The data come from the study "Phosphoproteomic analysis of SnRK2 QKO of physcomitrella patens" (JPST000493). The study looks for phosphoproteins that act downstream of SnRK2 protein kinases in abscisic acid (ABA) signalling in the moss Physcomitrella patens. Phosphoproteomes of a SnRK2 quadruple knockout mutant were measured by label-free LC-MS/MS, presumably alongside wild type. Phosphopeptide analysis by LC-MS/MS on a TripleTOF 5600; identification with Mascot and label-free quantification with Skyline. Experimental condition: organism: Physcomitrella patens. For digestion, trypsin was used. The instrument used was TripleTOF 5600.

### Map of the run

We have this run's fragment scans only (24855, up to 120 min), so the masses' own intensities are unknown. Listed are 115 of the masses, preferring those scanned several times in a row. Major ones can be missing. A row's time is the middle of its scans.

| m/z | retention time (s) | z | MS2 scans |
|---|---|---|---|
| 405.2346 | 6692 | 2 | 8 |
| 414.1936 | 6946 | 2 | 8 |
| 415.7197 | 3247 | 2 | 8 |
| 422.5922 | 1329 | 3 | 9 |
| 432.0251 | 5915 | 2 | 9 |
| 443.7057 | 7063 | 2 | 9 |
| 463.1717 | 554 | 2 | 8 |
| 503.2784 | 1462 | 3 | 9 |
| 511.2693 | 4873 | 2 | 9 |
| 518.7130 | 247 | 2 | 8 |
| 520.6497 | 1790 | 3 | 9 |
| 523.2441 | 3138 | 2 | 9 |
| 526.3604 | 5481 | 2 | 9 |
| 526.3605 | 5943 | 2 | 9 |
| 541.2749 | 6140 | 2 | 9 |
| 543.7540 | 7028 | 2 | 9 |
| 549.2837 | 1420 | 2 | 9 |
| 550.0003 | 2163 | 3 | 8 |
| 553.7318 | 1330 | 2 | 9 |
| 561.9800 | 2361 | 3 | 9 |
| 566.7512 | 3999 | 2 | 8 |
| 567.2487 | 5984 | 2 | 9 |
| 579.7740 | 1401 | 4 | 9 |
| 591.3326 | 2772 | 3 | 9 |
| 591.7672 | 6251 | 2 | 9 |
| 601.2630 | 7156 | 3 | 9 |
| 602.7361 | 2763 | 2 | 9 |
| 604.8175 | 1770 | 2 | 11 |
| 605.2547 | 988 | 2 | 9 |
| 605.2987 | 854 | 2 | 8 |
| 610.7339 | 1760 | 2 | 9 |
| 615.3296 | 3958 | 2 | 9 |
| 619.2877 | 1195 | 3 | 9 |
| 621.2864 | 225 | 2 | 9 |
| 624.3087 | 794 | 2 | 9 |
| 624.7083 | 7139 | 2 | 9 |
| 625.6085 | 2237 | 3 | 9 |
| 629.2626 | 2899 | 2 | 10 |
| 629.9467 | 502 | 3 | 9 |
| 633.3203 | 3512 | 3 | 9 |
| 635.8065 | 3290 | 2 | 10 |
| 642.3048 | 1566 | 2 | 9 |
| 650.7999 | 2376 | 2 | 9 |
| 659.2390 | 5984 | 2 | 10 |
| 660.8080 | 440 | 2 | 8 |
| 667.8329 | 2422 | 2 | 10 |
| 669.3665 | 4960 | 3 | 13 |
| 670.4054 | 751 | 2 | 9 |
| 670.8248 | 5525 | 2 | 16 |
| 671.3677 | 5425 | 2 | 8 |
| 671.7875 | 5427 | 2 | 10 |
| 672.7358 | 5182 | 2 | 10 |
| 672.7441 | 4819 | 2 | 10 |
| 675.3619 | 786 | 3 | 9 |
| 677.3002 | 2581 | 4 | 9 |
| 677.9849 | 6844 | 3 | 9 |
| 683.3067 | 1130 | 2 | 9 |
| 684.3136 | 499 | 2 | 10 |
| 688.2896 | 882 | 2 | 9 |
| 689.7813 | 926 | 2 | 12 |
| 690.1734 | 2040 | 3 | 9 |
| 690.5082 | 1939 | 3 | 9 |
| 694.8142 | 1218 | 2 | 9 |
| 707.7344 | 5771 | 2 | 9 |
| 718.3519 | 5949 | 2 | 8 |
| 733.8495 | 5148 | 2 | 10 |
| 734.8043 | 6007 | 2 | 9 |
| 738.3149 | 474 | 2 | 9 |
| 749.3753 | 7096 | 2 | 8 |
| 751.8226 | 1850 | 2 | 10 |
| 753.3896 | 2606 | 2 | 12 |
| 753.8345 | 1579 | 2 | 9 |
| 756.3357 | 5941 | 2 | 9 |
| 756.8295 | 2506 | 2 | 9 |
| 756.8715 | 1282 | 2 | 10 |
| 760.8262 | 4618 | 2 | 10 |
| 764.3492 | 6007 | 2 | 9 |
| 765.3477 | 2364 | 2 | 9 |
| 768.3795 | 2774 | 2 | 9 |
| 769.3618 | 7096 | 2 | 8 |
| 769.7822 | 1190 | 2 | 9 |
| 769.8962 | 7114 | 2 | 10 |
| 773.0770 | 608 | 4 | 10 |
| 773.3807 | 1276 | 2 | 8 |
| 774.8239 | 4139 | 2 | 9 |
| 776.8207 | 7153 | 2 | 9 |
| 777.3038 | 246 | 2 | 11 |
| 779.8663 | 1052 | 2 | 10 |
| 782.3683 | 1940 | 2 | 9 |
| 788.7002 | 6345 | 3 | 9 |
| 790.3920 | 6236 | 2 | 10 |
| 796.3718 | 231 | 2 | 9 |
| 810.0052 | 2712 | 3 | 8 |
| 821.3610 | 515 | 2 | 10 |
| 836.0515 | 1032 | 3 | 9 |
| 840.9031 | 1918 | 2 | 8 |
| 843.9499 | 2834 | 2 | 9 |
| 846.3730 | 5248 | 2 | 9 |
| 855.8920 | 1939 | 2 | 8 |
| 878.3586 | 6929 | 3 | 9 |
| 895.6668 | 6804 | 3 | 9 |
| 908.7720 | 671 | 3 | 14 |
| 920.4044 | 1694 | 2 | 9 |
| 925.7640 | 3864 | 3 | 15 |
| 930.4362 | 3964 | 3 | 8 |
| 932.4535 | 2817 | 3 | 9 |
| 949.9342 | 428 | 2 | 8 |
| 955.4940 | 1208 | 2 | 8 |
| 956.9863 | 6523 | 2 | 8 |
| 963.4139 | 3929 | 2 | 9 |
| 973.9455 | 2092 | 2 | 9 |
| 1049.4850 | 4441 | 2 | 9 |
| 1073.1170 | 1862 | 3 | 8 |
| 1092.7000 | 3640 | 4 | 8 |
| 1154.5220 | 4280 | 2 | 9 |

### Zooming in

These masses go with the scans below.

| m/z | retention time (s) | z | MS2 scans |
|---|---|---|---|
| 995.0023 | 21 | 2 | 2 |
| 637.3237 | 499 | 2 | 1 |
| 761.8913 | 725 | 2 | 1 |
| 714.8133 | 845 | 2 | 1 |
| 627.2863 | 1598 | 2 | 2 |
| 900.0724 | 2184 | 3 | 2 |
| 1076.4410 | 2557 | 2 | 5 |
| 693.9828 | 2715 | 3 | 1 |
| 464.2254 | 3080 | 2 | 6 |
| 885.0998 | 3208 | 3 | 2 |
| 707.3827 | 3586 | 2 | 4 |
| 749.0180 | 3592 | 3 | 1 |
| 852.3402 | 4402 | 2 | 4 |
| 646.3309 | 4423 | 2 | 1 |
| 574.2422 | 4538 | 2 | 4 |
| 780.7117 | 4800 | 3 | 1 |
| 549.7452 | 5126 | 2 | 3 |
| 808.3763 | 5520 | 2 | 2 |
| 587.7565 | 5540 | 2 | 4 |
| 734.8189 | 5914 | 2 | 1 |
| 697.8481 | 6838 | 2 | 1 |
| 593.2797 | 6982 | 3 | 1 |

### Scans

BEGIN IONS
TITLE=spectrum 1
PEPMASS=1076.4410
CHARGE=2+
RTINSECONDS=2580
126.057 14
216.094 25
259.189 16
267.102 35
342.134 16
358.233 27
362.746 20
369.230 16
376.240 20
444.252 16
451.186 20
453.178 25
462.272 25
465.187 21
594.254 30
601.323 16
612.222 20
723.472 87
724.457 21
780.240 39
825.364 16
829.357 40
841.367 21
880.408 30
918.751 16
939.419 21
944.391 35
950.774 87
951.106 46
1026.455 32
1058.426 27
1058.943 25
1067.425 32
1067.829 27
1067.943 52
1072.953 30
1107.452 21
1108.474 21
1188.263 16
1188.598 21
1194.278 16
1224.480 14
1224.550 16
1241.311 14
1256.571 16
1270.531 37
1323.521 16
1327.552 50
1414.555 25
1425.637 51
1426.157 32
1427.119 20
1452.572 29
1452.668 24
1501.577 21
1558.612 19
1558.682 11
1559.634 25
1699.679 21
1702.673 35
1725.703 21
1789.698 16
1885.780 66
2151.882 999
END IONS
Peptide: TNFSGSGSSGYYDGRYWTM(+15.99)
Estimated probability: 95%
Close rivals: none in contention
Explained peaks:
1885.780 → b17
1067.943 → parent-NH3²⁺
1327.552 → y10
829.357 → y6
1270.531 → y9
267.102 → y2
944.391 → y7
1702.673 → y15
1067.425 → parent-H2O²⁺
594.254 → b6
1414.555 → y11
216.094 → b2
453.178 → y3
1107.452 → y8
1501.577 → y12
1699.679 → b16
1725.703 → y16-CH4SO
1558.612 → y13
1789.698 → y16
1323.521 → b13

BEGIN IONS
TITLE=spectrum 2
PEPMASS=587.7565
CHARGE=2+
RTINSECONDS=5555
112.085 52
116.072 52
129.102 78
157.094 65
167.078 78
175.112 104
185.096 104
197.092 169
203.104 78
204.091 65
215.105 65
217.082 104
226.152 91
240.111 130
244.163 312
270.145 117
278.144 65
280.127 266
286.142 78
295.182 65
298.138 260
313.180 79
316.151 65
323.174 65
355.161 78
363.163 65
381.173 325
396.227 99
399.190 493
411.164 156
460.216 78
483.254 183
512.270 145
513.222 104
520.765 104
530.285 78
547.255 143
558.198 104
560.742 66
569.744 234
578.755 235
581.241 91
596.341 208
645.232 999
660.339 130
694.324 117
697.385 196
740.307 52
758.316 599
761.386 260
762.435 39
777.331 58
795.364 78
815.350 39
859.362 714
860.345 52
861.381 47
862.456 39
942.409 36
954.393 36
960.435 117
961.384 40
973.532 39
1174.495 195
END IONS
Peptide: (+42.01)-ATTTLSM(+15.99)S(+79.97)PK
Estimated probability: 99%
Close rivals: none in contention
Explained peaks:
645.232 → y5
859.362 → y7
758.316 → y6
399.190 → b4-H2O
244.163 → y2
298.138 → b3-H2O
761.386 → y7-H3PO4
578.755 → parent-H2O²⁺
197.092 → b2-H2O
411.164 → y3
512.270 → b5-H2O
547.255 → y5-H3PO4
660.339 → y6-H3PO4
558.198 → y4
460.216 → y4-H3PO4
530.285 → b5
129.102 → y1-H2O
203.104 → int. TT
795.364 → y7-CH4SO
215.105 → b2
316.151 → b3
740.307 → y6-H2O
942.409 → y8-H2O

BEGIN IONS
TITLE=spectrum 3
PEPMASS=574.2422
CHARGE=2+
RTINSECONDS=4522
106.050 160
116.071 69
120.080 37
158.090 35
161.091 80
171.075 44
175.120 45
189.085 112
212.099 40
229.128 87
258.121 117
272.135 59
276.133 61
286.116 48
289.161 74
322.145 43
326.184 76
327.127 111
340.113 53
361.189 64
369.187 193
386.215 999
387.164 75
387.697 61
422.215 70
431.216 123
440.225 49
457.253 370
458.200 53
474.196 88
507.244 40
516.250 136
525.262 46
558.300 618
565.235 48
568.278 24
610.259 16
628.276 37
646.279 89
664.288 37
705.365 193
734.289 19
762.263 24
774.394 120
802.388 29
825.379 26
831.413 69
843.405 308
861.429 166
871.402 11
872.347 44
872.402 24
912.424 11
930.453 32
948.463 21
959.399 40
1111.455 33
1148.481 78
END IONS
Peptide: TSSS(+79.97)FTAPGGR
Estimated probability: 98%
Close rivals: none in contention
Explained peaks:
386.215 → y4
558.300 → y6
457.253 → y5
369.187 → y4-NH3
705.365 → y7
861.429 → y9-H3PO4
431.216 → y9-H3PO4²⁺
774.394 → y8-H3PO4
189.085 → b2
229.128 → y5²⁺
161.091 → a2
289.161 → y3
387.697 → y8-H3PO4²⁺
272.135 → y3-NH3
440.225 → y5-NH3
565.235 → parent-H2O²⁺
525.262 → parent-H3PO4²⁺
175.120 → y1
171.075 → b2-H2O
959.399 → y9
120.080 → Imm-F
664.288 → b7-H3PO4
158.090 → y1-NH3
762.263 → b7
948.463 → y10-H3PO4

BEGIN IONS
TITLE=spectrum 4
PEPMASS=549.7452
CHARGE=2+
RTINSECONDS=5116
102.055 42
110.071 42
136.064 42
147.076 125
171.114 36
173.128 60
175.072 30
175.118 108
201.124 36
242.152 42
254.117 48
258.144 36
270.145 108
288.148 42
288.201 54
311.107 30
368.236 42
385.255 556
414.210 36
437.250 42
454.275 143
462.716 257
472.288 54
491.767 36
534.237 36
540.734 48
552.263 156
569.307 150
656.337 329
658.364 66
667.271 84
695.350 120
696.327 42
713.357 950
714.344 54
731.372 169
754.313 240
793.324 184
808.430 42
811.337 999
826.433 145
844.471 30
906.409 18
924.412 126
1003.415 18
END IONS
Peptide: SSLGSDS(+79.97)PLR
Estimated probability: 99%
Close rivals: none in contention
Explained peaks:
811.337 → y7
713.357 → y7-H3PO4
385.255 → y3
656.337 → y6-H3PO4
462.716 → y8²⁺
754.313 → y6
793.324 → y7-H2O
552.263 → y4
569.307 → y5-H3PO4
826.433 → y8-H3PO4
454.275 → y4-H3PO4
924.412 → y8
147.076 → a2
270.145 → b3-H2O
175.118 → y1
667.271 → y5
173.128 → int. SL-CO
288.201 → y2
540.734 → parent-H2O²⁺
368.236 → y3-NH3
201.124 → int. SL
171.114 → int. LG
258.144 → int. SLG
534.237 → y4-H2O
175.072 → b2
906.409 → y8-H2O

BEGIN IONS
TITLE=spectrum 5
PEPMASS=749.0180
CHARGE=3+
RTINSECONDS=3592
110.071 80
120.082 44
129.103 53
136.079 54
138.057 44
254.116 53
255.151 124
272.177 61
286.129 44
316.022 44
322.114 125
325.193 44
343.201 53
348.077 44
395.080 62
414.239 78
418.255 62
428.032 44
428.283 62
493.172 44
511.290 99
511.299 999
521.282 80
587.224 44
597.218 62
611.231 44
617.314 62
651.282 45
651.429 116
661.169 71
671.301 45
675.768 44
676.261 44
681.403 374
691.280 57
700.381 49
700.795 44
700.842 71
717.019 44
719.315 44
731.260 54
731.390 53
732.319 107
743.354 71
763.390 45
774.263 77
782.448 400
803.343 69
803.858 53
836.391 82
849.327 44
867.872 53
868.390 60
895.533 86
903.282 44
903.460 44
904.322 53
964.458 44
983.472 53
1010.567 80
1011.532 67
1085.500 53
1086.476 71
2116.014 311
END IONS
Peptide: DC(+305.07)HELGKFDLTGIPAAPR
Estimated probability: 85%
Close rivals: none in contention
Explained peaks:
511.299 → y5
782.448 → y8
681.403 → y7
895.533 → y9
110.071 → Imm-H
1010.567 → y10
414.239 → y4
661.169 → b3
743.354 → parent-NH3³⁺
272.177 → y2
867.872 → b13²⁺
903.282 → b5
120.082 → Imm-F
675.768 → b9²⁺

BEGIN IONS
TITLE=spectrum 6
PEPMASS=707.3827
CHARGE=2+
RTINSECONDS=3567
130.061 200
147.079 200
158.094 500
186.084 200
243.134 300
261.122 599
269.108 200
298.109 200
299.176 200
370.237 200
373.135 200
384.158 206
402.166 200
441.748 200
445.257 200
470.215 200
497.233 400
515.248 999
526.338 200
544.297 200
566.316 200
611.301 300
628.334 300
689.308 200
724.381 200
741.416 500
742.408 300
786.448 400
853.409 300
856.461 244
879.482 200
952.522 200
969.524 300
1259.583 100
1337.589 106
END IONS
Peptide: NATDLILEVLANQ
Estimated probability: 99%
Close rivals: none in contention
Explained peaks:
515.248 → b5
261.122 → y2
158.094 → a2
741.416 → b7
497.233 → b5-H2O
786.448 → y7
243.134 → int. LE
611.301 → b6-NH3
628.334 → b6
969.524 → b9
384.158 → b4-H2O
147.079 → y1
186.084 → b2
402.166 → b4
724.381 → b7-NH3
952.522 → b9-NH3

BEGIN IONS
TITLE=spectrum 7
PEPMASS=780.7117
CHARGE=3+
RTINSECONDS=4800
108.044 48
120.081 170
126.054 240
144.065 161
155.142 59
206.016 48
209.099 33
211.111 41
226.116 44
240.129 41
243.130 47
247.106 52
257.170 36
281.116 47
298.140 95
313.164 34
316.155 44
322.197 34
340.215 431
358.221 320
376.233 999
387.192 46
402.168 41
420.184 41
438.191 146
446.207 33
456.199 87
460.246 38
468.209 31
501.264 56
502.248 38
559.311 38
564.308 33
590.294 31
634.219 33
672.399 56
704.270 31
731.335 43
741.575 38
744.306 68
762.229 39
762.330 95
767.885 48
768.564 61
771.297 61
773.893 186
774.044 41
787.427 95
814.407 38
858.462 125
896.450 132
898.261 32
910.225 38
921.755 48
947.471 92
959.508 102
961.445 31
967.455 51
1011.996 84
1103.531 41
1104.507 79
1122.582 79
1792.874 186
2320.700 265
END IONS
Peptide: IVHSVDYM(+15.99)EQYTADLVDAVR
Estimated probability: 90%
Close rivals: none in contention
Explained peaks:
858.462 → y8
959.508 → y9
787.427 → y7
1122.582 → y10
672.399 → y6
460.246 → y4
559.311 → y5
814.407 → b7
961.445 → b8

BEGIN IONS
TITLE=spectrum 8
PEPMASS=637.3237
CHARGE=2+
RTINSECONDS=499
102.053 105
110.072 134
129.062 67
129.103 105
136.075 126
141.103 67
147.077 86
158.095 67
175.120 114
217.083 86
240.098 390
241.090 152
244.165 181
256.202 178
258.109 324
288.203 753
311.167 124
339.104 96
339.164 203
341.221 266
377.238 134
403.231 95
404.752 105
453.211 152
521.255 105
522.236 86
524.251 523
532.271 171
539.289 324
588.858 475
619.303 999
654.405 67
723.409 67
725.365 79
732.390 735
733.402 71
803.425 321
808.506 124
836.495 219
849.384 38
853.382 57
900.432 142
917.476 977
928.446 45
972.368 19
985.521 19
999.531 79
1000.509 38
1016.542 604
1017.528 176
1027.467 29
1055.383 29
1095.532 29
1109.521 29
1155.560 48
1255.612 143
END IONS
Peptide: EQVNALSEDLR
Estimated probability: 99%
Close rivals: none in contention
Explained peaks:
619.303 → y5
917.476 → y8
288.203 → y2
732.390 → y6
1016.542 → y9
524.251 → b5-H2O
240.098 → b2-H2O
258.109 → b2
803.425 → y7
339.164 → b3-H2O
532.271 → y4
453.211 → b4-H2O
900.432 → y8-NH3
175.120 → y1
403.231 → y3
217.083 → int. SE
158.095 → y1-NH3

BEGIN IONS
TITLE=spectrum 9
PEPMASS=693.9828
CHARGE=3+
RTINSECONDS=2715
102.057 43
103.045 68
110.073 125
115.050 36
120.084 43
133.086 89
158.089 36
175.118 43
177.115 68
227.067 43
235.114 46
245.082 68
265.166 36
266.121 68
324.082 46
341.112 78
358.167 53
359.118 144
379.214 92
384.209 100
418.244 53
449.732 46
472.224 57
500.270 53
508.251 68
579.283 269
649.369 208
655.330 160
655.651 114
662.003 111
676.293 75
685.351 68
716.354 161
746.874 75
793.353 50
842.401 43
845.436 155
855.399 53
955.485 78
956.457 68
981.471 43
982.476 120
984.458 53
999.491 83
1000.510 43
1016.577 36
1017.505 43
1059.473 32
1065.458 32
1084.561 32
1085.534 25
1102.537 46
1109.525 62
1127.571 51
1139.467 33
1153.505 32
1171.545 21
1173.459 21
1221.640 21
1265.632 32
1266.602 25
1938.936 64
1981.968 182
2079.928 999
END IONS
Peptide: GGEDLFVHQTS(+79.97)IHAEGFR
Estimated probability: 90%
Close rivals: GGEDLFVHQT(+79.97)SIHAEGFR [10%]
Explained peaks (top candidate):
2079.928 → parent
579.283 → y5
716.354 → y6
359.118 → b4
110.073 → Imm-H
379.214 → y3
999.491 → y9-H3PO4
341.112 → b4-H2O
508.251 → y4
855.399 → b8
1127.571 → y10-H3PO4
449.732 → y8-H3PO4²⁺
175.118 → y1
115.050 → b2
158.089 → y1-NH3
1153.505 → b11-H3PO4
1266.602 → b12-H3PO4

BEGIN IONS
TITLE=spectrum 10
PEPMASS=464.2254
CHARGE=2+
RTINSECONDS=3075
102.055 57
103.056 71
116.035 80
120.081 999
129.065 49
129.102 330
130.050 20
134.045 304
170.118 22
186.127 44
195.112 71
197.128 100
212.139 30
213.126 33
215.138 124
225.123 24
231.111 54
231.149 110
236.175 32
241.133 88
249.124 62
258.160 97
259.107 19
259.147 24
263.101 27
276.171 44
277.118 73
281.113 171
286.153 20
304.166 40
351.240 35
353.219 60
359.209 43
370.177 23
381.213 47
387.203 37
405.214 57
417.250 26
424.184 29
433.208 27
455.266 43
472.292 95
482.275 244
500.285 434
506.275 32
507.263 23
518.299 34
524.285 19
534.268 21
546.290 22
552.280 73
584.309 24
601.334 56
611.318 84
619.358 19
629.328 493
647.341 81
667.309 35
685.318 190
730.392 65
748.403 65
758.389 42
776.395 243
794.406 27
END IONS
Peptide: KNS(+79.97)FVPR
Estimated probability: 40%
Close rivals: none in contention
Explained peaks:
120.081 → Imm-F
685.318 → y5
667.309 → y5-H2O
518.299 → y4

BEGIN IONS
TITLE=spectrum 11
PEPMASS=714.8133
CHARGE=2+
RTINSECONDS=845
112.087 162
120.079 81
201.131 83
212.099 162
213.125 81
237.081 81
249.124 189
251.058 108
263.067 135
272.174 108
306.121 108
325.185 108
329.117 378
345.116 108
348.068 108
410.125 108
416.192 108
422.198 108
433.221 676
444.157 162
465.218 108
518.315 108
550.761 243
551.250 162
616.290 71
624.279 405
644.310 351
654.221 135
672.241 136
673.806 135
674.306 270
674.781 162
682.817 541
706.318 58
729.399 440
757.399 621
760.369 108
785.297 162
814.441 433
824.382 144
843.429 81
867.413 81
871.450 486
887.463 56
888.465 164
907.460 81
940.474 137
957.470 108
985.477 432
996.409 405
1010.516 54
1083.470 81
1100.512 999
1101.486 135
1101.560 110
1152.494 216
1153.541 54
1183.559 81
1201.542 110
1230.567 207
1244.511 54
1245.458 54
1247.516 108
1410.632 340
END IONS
Peptide: FERPNLGGNDM(+15.99)Y
Estimated probability: 99%
Close rivals: none in contention
Explained peaks:
1100.512 → b10
433.221 → b3
757.399 → b6
682.817 → parent-CH4SO²⁺
871.450 → b8
985.477 → b9
624.279 → b11²⁺
996.409 → y9
329.117 → y2
644.310 → b5
550.761 → b10²⁺
249.124 → a2
112.087 → Imm-R-NH3
654.221 → y6-H2O
325.185 → int. PNL
416.192 → b3-NH3
120.079 → Imm-F

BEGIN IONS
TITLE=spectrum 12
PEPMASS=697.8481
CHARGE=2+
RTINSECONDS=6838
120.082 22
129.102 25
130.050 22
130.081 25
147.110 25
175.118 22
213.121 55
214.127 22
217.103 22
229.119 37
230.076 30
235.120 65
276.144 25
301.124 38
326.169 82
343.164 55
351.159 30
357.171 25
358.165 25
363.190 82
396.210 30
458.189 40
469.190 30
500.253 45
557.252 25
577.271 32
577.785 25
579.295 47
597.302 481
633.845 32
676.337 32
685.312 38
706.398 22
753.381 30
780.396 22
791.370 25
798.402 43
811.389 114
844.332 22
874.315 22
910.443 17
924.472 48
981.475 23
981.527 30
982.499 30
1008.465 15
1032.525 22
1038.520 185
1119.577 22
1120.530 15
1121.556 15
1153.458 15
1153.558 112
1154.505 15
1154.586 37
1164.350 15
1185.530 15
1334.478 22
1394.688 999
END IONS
Peptide: GALDGGLDVPHSEK
Estimated probability: 99%
Close rivals: none in contention
Explained peaks:
1394.688 → parent
597.302 → y5
1038.520 → y10
811.389 → y7
1153.558 → y11
363.190 → y3
343.164 → int. LDGG
924.472 → y8
579.295 → y5-H2O
500.253 → y4
798.402 → b9
577.271 → y11²⁺
230.076 → int. DGG
357.171 → b4
129.102 → y1-H2O
780.396 → b9-H2O
1032.525 → b11

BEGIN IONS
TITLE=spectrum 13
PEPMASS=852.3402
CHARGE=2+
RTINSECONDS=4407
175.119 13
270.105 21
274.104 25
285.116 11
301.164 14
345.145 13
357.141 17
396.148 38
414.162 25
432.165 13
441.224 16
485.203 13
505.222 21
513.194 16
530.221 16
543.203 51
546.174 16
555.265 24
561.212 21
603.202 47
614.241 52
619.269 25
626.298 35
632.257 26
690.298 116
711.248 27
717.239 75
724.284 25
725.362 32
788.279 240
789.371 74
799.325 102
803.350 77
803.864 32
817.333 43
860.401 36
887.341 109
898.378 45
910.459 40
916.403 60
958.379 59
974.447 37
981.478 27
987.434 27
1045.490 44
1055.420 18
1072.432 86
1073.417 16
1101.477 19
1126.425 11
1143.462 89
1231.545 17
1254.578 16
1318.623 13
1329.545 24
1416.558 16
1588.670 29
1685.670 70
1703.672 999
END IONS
Peptide: ESASGEANAVANGM(+15.99)GS(+79.97)R
Estimated probability: 99%
Close rivals: none in contention
Explained peaks:
1703.672 → parent
788.279 → y7
690.298 → y7-H3PO4
887.341 → y8
799.325 → b9-H2O
1143.462 → y11
1072.432 → y10
803.350 → parent-H3PO4²⁺
717.239 → y6
789.371 → y8-H3PO4
916.403 → b10
958.379 → y9
614.241 → b7-H2O
543.203 → b6-H2O
603.202 → y5
898.378 → b10-H2O
1045.490 → y11-H3PO4
817.333 → b9
974.447 → y10-H3PO4
860.401 → y9-H3PO4
987.434 → b11
632.257 → b7
619.269 → y6-H3PO4
274.104 → int. SGE
414.162 → b5-H2O
1329.545 → y13
270.105 → b3-H2O
505.222 → y5-H3PO4
561.212 → b6
1101.477 → b12
1231.545 → y13-H3PO4
357.141 → b4-H2O
1416.558 → y14
546.174 → y4
301.164 → y3-H3PO4
175.119 → y1
432.165 → b5
1126.425 → y11-NH3

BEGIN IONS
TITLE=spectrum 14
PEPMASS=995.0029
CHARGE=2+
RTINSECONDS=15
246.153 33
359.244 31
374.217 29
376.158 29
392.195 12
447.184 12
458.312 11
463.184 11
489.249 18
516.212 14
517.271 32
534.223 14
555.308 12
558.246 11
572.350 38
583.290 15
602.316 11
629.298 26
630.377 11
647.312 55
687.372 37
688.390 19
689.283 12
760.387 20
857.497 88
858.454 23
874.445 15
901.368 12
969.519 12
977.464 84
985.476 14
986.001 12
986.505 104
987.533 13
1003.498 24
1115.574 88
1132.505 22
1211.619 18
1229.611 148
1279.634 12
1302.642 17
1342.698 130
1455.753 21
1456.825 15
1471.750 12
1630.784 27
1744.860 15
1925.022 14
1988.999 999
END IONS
Peptide: ASLDM(+15.99)ILNEEGLDNVIAR
Estimated probability: 99%
Close rivals: none in contention
Explained peaks:
1988.999 → parent
1229.611 → y11
1342.698 → y12
986.505 → parent-NH3²⁺
1115.574 → y10
857.497 → y8
647.312 → b6
572.350 → y5
687.372 → y6
246.153 → y2
359.244 → y3
1630.784 → b15
629.298 → b6-H2O
1132.505 → b10
1455.753 → y13
760.387 → b7
1211.619 → y11-H2O
1302.642 → b12
874.445 → b8
516.212 → b5-H2O
534.223 → b5
985.476 → b9-H2O
969.519 → y9-NH3
986.001 → parent-H2O²⁺
458.312 → y4
463.184 → int. SLDM(+15.99)

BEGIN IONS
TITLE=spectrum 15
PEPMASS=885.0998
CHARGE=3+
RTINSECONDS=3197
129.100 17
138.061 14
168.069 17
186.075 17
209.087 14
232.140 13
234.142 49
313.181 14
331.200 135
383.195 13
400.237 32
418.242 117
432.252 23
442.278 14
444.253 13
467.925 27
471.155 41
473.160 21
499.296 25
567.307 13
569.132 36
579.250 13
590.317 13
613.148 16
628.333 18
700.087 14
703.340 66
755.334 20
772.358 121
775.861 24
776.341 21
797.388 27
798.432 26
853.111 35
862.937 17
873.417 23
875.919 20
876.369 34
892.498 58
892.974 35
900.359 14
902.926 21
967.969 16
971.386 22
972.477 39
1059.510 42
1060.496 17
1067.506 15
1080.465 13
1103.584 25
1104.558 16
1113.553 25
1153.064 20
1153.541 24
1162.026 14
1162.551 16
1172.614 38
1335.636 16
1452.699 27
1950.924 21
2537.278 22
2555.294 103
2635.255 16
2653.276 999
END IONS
Peptide: RSSLGSDS(+79.97)PLRQADISALESATPSK
Estimated probability: 90%
Close rivals: none in contention
Explained peaks:
331.200 → y3
772.358 → b8-H3PO4
703.340 → b7
892.498 → y17²⁺
234.142 → y2
1452.699 → b14-H3PO4
1103.584 → y11
775.861 → b14²⁺
1153.541 → b22-NH3²⁺
432.252 → y4
902.926 → b17-NH3²⁺
1950.924 → y18
875.919 → b16²⁺
1153.064 → b22-H2O²⁺
967.969 → b18²⁺
1067.506 → b20-NH3²⁺
1080.465 → b10
444.253 → b4
590.317 → y6

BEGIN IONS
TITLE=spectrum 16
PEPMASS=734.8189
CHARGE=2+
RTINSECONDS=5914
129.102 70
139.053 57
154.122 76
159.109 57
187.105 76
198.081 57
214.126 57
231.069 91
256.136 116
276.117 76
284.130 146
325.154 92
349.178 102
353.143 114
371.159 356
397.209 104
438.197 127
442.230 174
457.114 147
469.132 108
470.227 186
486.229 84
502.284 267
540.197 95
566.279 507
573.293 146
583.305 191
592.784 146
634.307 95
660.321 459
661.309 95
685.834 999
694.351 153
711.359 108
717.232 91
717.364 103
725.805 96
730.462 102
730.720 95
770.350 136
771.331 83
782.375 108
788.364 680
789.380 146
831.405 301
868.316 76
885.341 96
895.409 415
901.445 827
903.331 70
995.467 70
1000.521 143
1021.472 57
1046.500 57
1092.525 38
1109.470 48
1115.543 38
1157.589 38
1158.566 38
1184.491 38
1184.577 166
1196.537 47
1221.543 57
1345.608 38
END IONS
Peptide: SVS(+79.97)DVIQSSHSSR
Estimated probability: 90%
Close rivals: none in contention
Explained peaks:
685.834 → parent-H3PO4²⁺
901.445 → y8
788.364 → y7
371.159 → b4-H3PO4
583.305 → b6-H3PO4
470.227 → b5-H3PO4
1184.577 → y11-H3PO4
592.784 → y11-H3PO4²⁺
1000.521 → y9
770.350 → y7-H2O
469.132 → b4
711.359 → b7-H3PO4
349.178 → y3
771.331 → y7-NH3
187.105 → b2
1196.537 → b12-H3PO4
1115.543 → y10

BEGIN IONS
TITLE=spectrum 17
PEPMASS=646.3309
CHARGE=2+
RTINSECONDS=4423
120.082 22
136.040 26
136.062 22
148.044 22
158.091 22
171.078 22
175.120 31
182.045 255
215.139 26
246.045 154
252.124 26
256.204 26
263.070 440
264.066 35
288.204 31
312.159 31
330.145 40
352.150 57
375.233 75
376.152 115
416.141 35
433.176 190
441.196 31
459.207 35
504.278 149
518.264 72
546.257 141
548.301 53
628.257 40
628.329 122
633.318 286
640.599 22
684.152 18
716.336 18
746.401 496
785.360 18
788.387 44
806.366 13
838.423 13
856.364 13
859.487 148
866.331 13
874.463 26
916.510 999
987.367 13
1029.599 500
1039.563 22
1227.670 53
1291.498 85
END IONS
Peptide: DM(+15.99)IGILEESIR
Estimated probability: 99%
Close rivals: none in contention
Explained peaks:
916.510 → y8
1029.599 → y9
746.401 → y6
263.070 → b2
633.318 → y5
433.176 → b4
504.278 → y4
859.487 → y7
546.257 → b5
376.152 → b3
375.233 → y3
518.264 → a5
788.387 → b7
459.207 → int. LEES
175.120 → y1
288.204 → y2
158.091 → y1-NH3

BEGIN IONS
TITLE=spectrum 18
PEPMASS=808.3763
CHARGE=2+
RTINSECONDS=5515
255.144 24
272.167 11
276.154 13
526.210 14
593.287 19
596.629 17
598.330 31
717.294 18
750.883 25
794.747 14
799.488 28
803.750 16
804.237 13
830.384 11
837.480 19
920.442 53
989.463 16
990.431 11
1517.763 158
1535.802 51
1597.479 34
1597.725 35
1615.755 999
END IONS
Peptide: SSVVRS(+79.97)PTEASYPR
Estimated probability: 50%
Close rivals: none in contention
Explained peaks:
1615.755 → parent
920.442 → y8
598.330 → b6-H3PO4
255.144 → y2-NH3
989.463 → y9-H3PO4
272.167 → y2

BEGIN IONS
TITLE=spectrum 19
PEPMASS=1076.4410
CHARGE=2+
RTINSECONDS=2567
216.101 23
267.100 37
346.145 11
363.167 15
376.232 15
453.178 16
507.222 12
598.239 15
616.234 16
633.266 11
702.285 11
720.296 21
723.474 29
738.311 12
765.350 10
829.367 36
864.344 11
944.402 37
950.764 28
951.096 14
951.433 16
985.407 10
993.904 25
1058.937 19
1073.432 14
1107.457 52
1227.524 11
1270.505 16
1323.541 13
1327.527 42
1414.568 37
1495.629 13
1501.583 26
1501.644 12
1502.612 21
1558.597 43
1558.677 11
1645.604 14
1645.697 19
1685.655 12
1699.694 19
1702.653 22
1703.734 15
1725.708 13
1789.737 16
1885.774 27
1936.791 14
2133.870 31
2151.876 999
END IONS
Same precursor as scan 1 and at about the same time. Recurring here: scan 1's y7, y8, y9, y10, y11, y12, y13 and y15.
Peptide: TNFSGSGSSGYYDGRYWTM(+15.99)
Estimated probability: 99%
Close rivals: none in contention
Explained peaks:
2151.876 → parent
1107.457 → y8
1558.597 → y13
1327.527 → y10
944.402 → y7
267.100 → y2
1414.568 → y11
829.367 → y6
1885.774 → b17
1501.583 → y12
993.904 → b18²⁺
216.101 → b2
1702.653 → y15
720.296 → b8-H2O
1699.694 → b16
1789.737 → y16
616.234 → y4
1270.505 → y9
453.178 → y3
363.167 → b3
598.239 → y4-H2O
1936.791 → y17
1725.708 → y16-CH4SO
738.311 → b8
507.222 → b5
1685.655 → y15-NH3
864.344 → b10-H2O
346.145 → b3-NH3
633.266 → b7-H2O
985.407 → b18-NH3²⁺

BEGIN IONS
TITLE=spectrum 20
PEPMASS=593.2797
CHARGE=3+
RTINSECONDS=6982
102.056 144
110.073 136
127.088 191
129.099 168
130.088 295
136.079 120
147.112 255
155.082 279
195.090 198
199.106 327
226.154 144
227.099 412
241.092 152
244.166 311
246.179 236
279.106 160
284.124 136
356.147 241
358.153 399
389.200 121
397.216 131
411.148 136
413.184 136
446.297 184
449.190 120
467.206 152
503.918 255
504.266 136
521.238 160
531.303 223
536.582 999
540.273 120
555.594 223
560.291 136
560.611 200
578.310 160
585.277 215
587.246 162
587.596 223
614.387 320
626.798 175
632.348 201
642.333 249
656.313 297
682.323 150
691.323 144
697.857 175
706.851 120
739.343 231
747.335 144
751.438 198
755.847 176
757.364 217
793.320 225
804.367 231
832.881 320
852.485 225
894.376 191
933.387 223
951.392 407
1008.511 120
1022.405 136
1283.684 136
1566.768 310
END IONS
Peptide: LGPEESSGATHVS(+79.97)TVVK
Estimated probability: 85%
Close rivals: none in contention
Explained peaks:
536.582 → y15³⁺
614.387 → y6-H3PO4
832.881 → y16²⁺
1566.768 → y16-H3PO4
130.088 → y1-NH3
147.112 → y1
642.333 → y13-H3PO4²⁺
356.147 → int. PEE
246.179 → y2
804.367 → y15²⁺
852.485 → y8-H3PO4
751.438 → y7-H3PO4
446.297 → y4
755.847 → y14²⁺
626.798 → y12²⁺
682.323 → y13-H2O²⁺
102.056 → Imm-E
691.323 → y13²⁺
747.335 → y14-NH3²⁺
110.073 → Imm-H
284.124 → int. GPE
1283.684 → y13-H3PO4
397.216 → b4
706.851 → y14-H3PO4²⁺

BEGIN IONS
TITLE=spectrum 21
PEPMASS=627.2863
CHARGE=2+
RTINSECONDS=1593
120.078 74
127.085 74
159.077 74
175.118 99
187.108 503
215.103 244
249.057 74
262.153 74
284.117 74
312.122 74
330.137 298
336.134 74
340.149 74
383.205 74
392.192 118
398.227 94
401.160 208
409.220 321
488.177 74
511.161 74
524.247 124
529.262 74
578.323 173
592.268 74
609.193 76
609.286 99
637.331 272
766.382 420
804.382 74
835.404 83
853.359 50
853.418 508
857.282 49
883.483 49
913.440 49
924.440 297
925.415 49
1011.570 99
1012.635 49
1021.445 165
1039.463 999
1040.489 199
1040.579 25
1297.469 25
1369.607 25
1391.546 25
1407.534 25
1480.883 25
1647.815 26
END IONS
Peptide: DVDASELDFSR
Estimated probability: 99%
Close rivals: none in contention
Explained peaks:
1039.463 → y9
853.418 → y7
187.108 → a2
766.382 → y6
409.220 → y3
924.440 → y8
637.331 → y5
215.103 → b2
401.160 → b4
1021.445 → y9-H2O
524.247 → y4
392.192 → y3-NH3
175.118 → y1
835.404 → y7-H2O
159.077 → int. AS
262.153 → y2
312.122 → b3-H2O

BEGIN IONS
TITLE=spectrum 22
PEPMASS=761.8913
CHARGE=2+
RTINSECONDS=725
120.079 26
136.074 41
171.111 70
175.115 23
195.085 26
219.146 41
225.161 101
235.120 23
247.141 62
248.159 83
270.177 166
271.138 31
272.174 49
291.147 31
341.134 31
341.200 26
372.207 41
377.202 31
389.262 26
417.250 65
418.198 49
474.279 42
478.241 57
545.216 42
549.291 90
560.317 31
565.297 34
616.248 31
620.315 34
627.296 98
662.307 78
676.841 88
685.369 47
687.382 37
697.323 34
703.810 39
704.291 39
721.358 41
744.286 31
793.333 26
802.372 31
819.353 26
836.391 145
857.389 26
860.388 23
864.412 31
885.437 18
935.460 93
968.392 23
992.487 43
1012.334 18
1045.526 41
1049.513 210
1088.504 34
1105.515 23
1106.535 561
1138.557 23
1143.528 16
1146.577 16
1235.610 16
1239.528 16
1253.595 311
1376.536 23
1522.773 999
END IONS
Peptide: VAVFGGGVDTAATETK
Estimated probability: 99%
Close rivals: none in contention
Explained peaks:
1522.773 → parent
1106.535 → y12
1253.595 → y13
1049.513 → y11
270.177 → b3
836.391 → y8
627.296 → y13²⁺
935.460 → y9
549.291 → y5
676.841 → y14²⁺
248.159 → y2
171.111 → b2
417.250 → b4
992.487 → y10
474.279 → b5
1045.526 → b12
687.382 → b8
620.315 → y6
1088.504 → y12-H2O
271.138 → int. GGGV
377.202 → y3
120.079 → Imm-F
885.437 → b10-H2O
1146.577 → b13
1235.610 → y13-H2O

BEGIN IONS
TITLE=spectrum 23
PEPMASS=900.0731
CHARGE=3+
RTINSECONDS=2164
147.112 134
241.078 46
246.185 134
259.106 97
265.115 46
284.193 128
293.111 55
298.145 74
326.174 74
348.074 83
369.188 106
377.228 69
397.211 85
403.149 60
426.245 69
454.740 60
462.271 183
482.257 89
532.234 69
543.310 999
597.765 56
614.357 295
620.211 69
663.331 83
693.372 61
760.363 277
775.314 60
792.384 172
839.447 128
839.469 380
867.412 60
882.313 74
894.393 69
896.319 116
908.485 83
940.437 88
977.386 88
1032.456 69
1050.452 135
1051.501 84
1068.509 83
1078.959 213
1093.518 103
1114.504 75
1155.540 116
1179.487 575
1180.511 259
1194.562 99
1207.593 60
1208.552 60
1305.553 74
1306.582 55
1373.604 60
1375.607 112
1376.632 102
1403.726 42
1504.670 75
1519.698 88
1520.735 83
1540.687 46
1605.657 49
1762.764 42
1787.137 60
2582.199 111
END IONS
Peptide: AVISEYEEEEPVQ(+0.98)T(+79.97)SSPQAPAEVK
Estimated probability: 50%
Close rivals: AVISEYEEEEPVQTSS(+79.97)PQAPAEVK picked at isotope +1 [40%]
Explained peaks (top candidate):
543.310 → y5
1179.487 → b10
839.469 → y8
614.357 → y6
760.363 → y14²⁺
792.384 → b7
1050.452 → b9
147.112 → y1
246.185 → y2
284.193 → b3
1375.607 → b12
1194.562 → y11
482.257 → b5-H2O
1519.698 → y14
663.331 → b6
908.485 → y9-H2O
1504.670 → b13
1305.553 → y12-H2O
894.393 → parent-NH3³⁺
1032.456 → b9-H2O
454.740 → y9-H2O²⁺
867.412 → parent-H3PO4³⁺
597.765 → y11²⁺
293.111 → int. EY
1306.582 → y12-NH3
265.115 → int. EY-CO

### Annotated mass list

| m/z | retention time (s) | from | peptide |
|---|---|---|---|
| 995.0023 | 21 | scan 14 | ASLDM(+15.99)ILNEEGLDNVIAR |
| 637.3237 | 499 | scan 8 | EQVNALSEDLR |
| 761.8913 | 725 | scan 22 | VAVFGGGVDTAATETK |
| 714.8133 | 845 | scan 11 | FERPNLGGNDM(+15.99)Y |
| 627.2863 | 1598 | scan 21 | DVDASELDFSR |
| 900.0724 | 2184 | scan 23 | AVISEYEEEEPVQ(+0.98)T(+79.97)SSPQAPAEVK (modification uncertain) |
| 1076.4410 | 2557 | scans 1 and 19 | TNFSGSGSSGYYDGRYWTM(+15.99) |
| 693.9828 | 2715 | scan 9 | GGEDLFVHQTS(+79.97)IHAEGFR (site uncertain) |
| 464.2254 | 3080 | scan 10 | KNS(+79.97)FVPR (only a guess) |
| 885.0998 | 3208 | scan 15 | RSSLGSDS(+79.97)PLRQADISALESATPSK |
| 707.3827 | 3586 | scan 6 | NATDLILEVLANQ |
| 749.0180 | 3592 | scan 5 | DC(+305.07)HELGKFDLTGIPAAPR |
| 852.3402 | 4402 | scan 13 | ESASGEANAVANGM(+15.99)GS(+79.97)R |
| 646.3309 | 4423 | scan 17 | DM(+15.99)IGILEESIR |
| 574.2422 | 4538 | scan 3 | TSSS(+79.97)FTAPGGR |
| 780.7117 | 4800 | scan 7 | IVHSVDYM(+15.99)EQYTADLVDAVR |
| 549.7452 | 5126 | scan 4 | SSLGSDS(+79.97)PLR |
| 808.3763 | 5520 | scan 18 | SSVVRS(+79.97)PTEASYPR (uncertain) |
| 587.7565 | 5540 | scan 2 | (+42.01)-ATTTLSM(+15.99)S(+79.97)PK |
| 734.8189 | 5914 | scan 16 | SVS(+79.97)DVIQSSHSSR |
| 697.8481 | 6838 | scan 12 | GALDGGLDVPHSEK |
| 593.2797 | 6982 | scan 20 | LGPEESSGATHVS(+79.97)TVVK |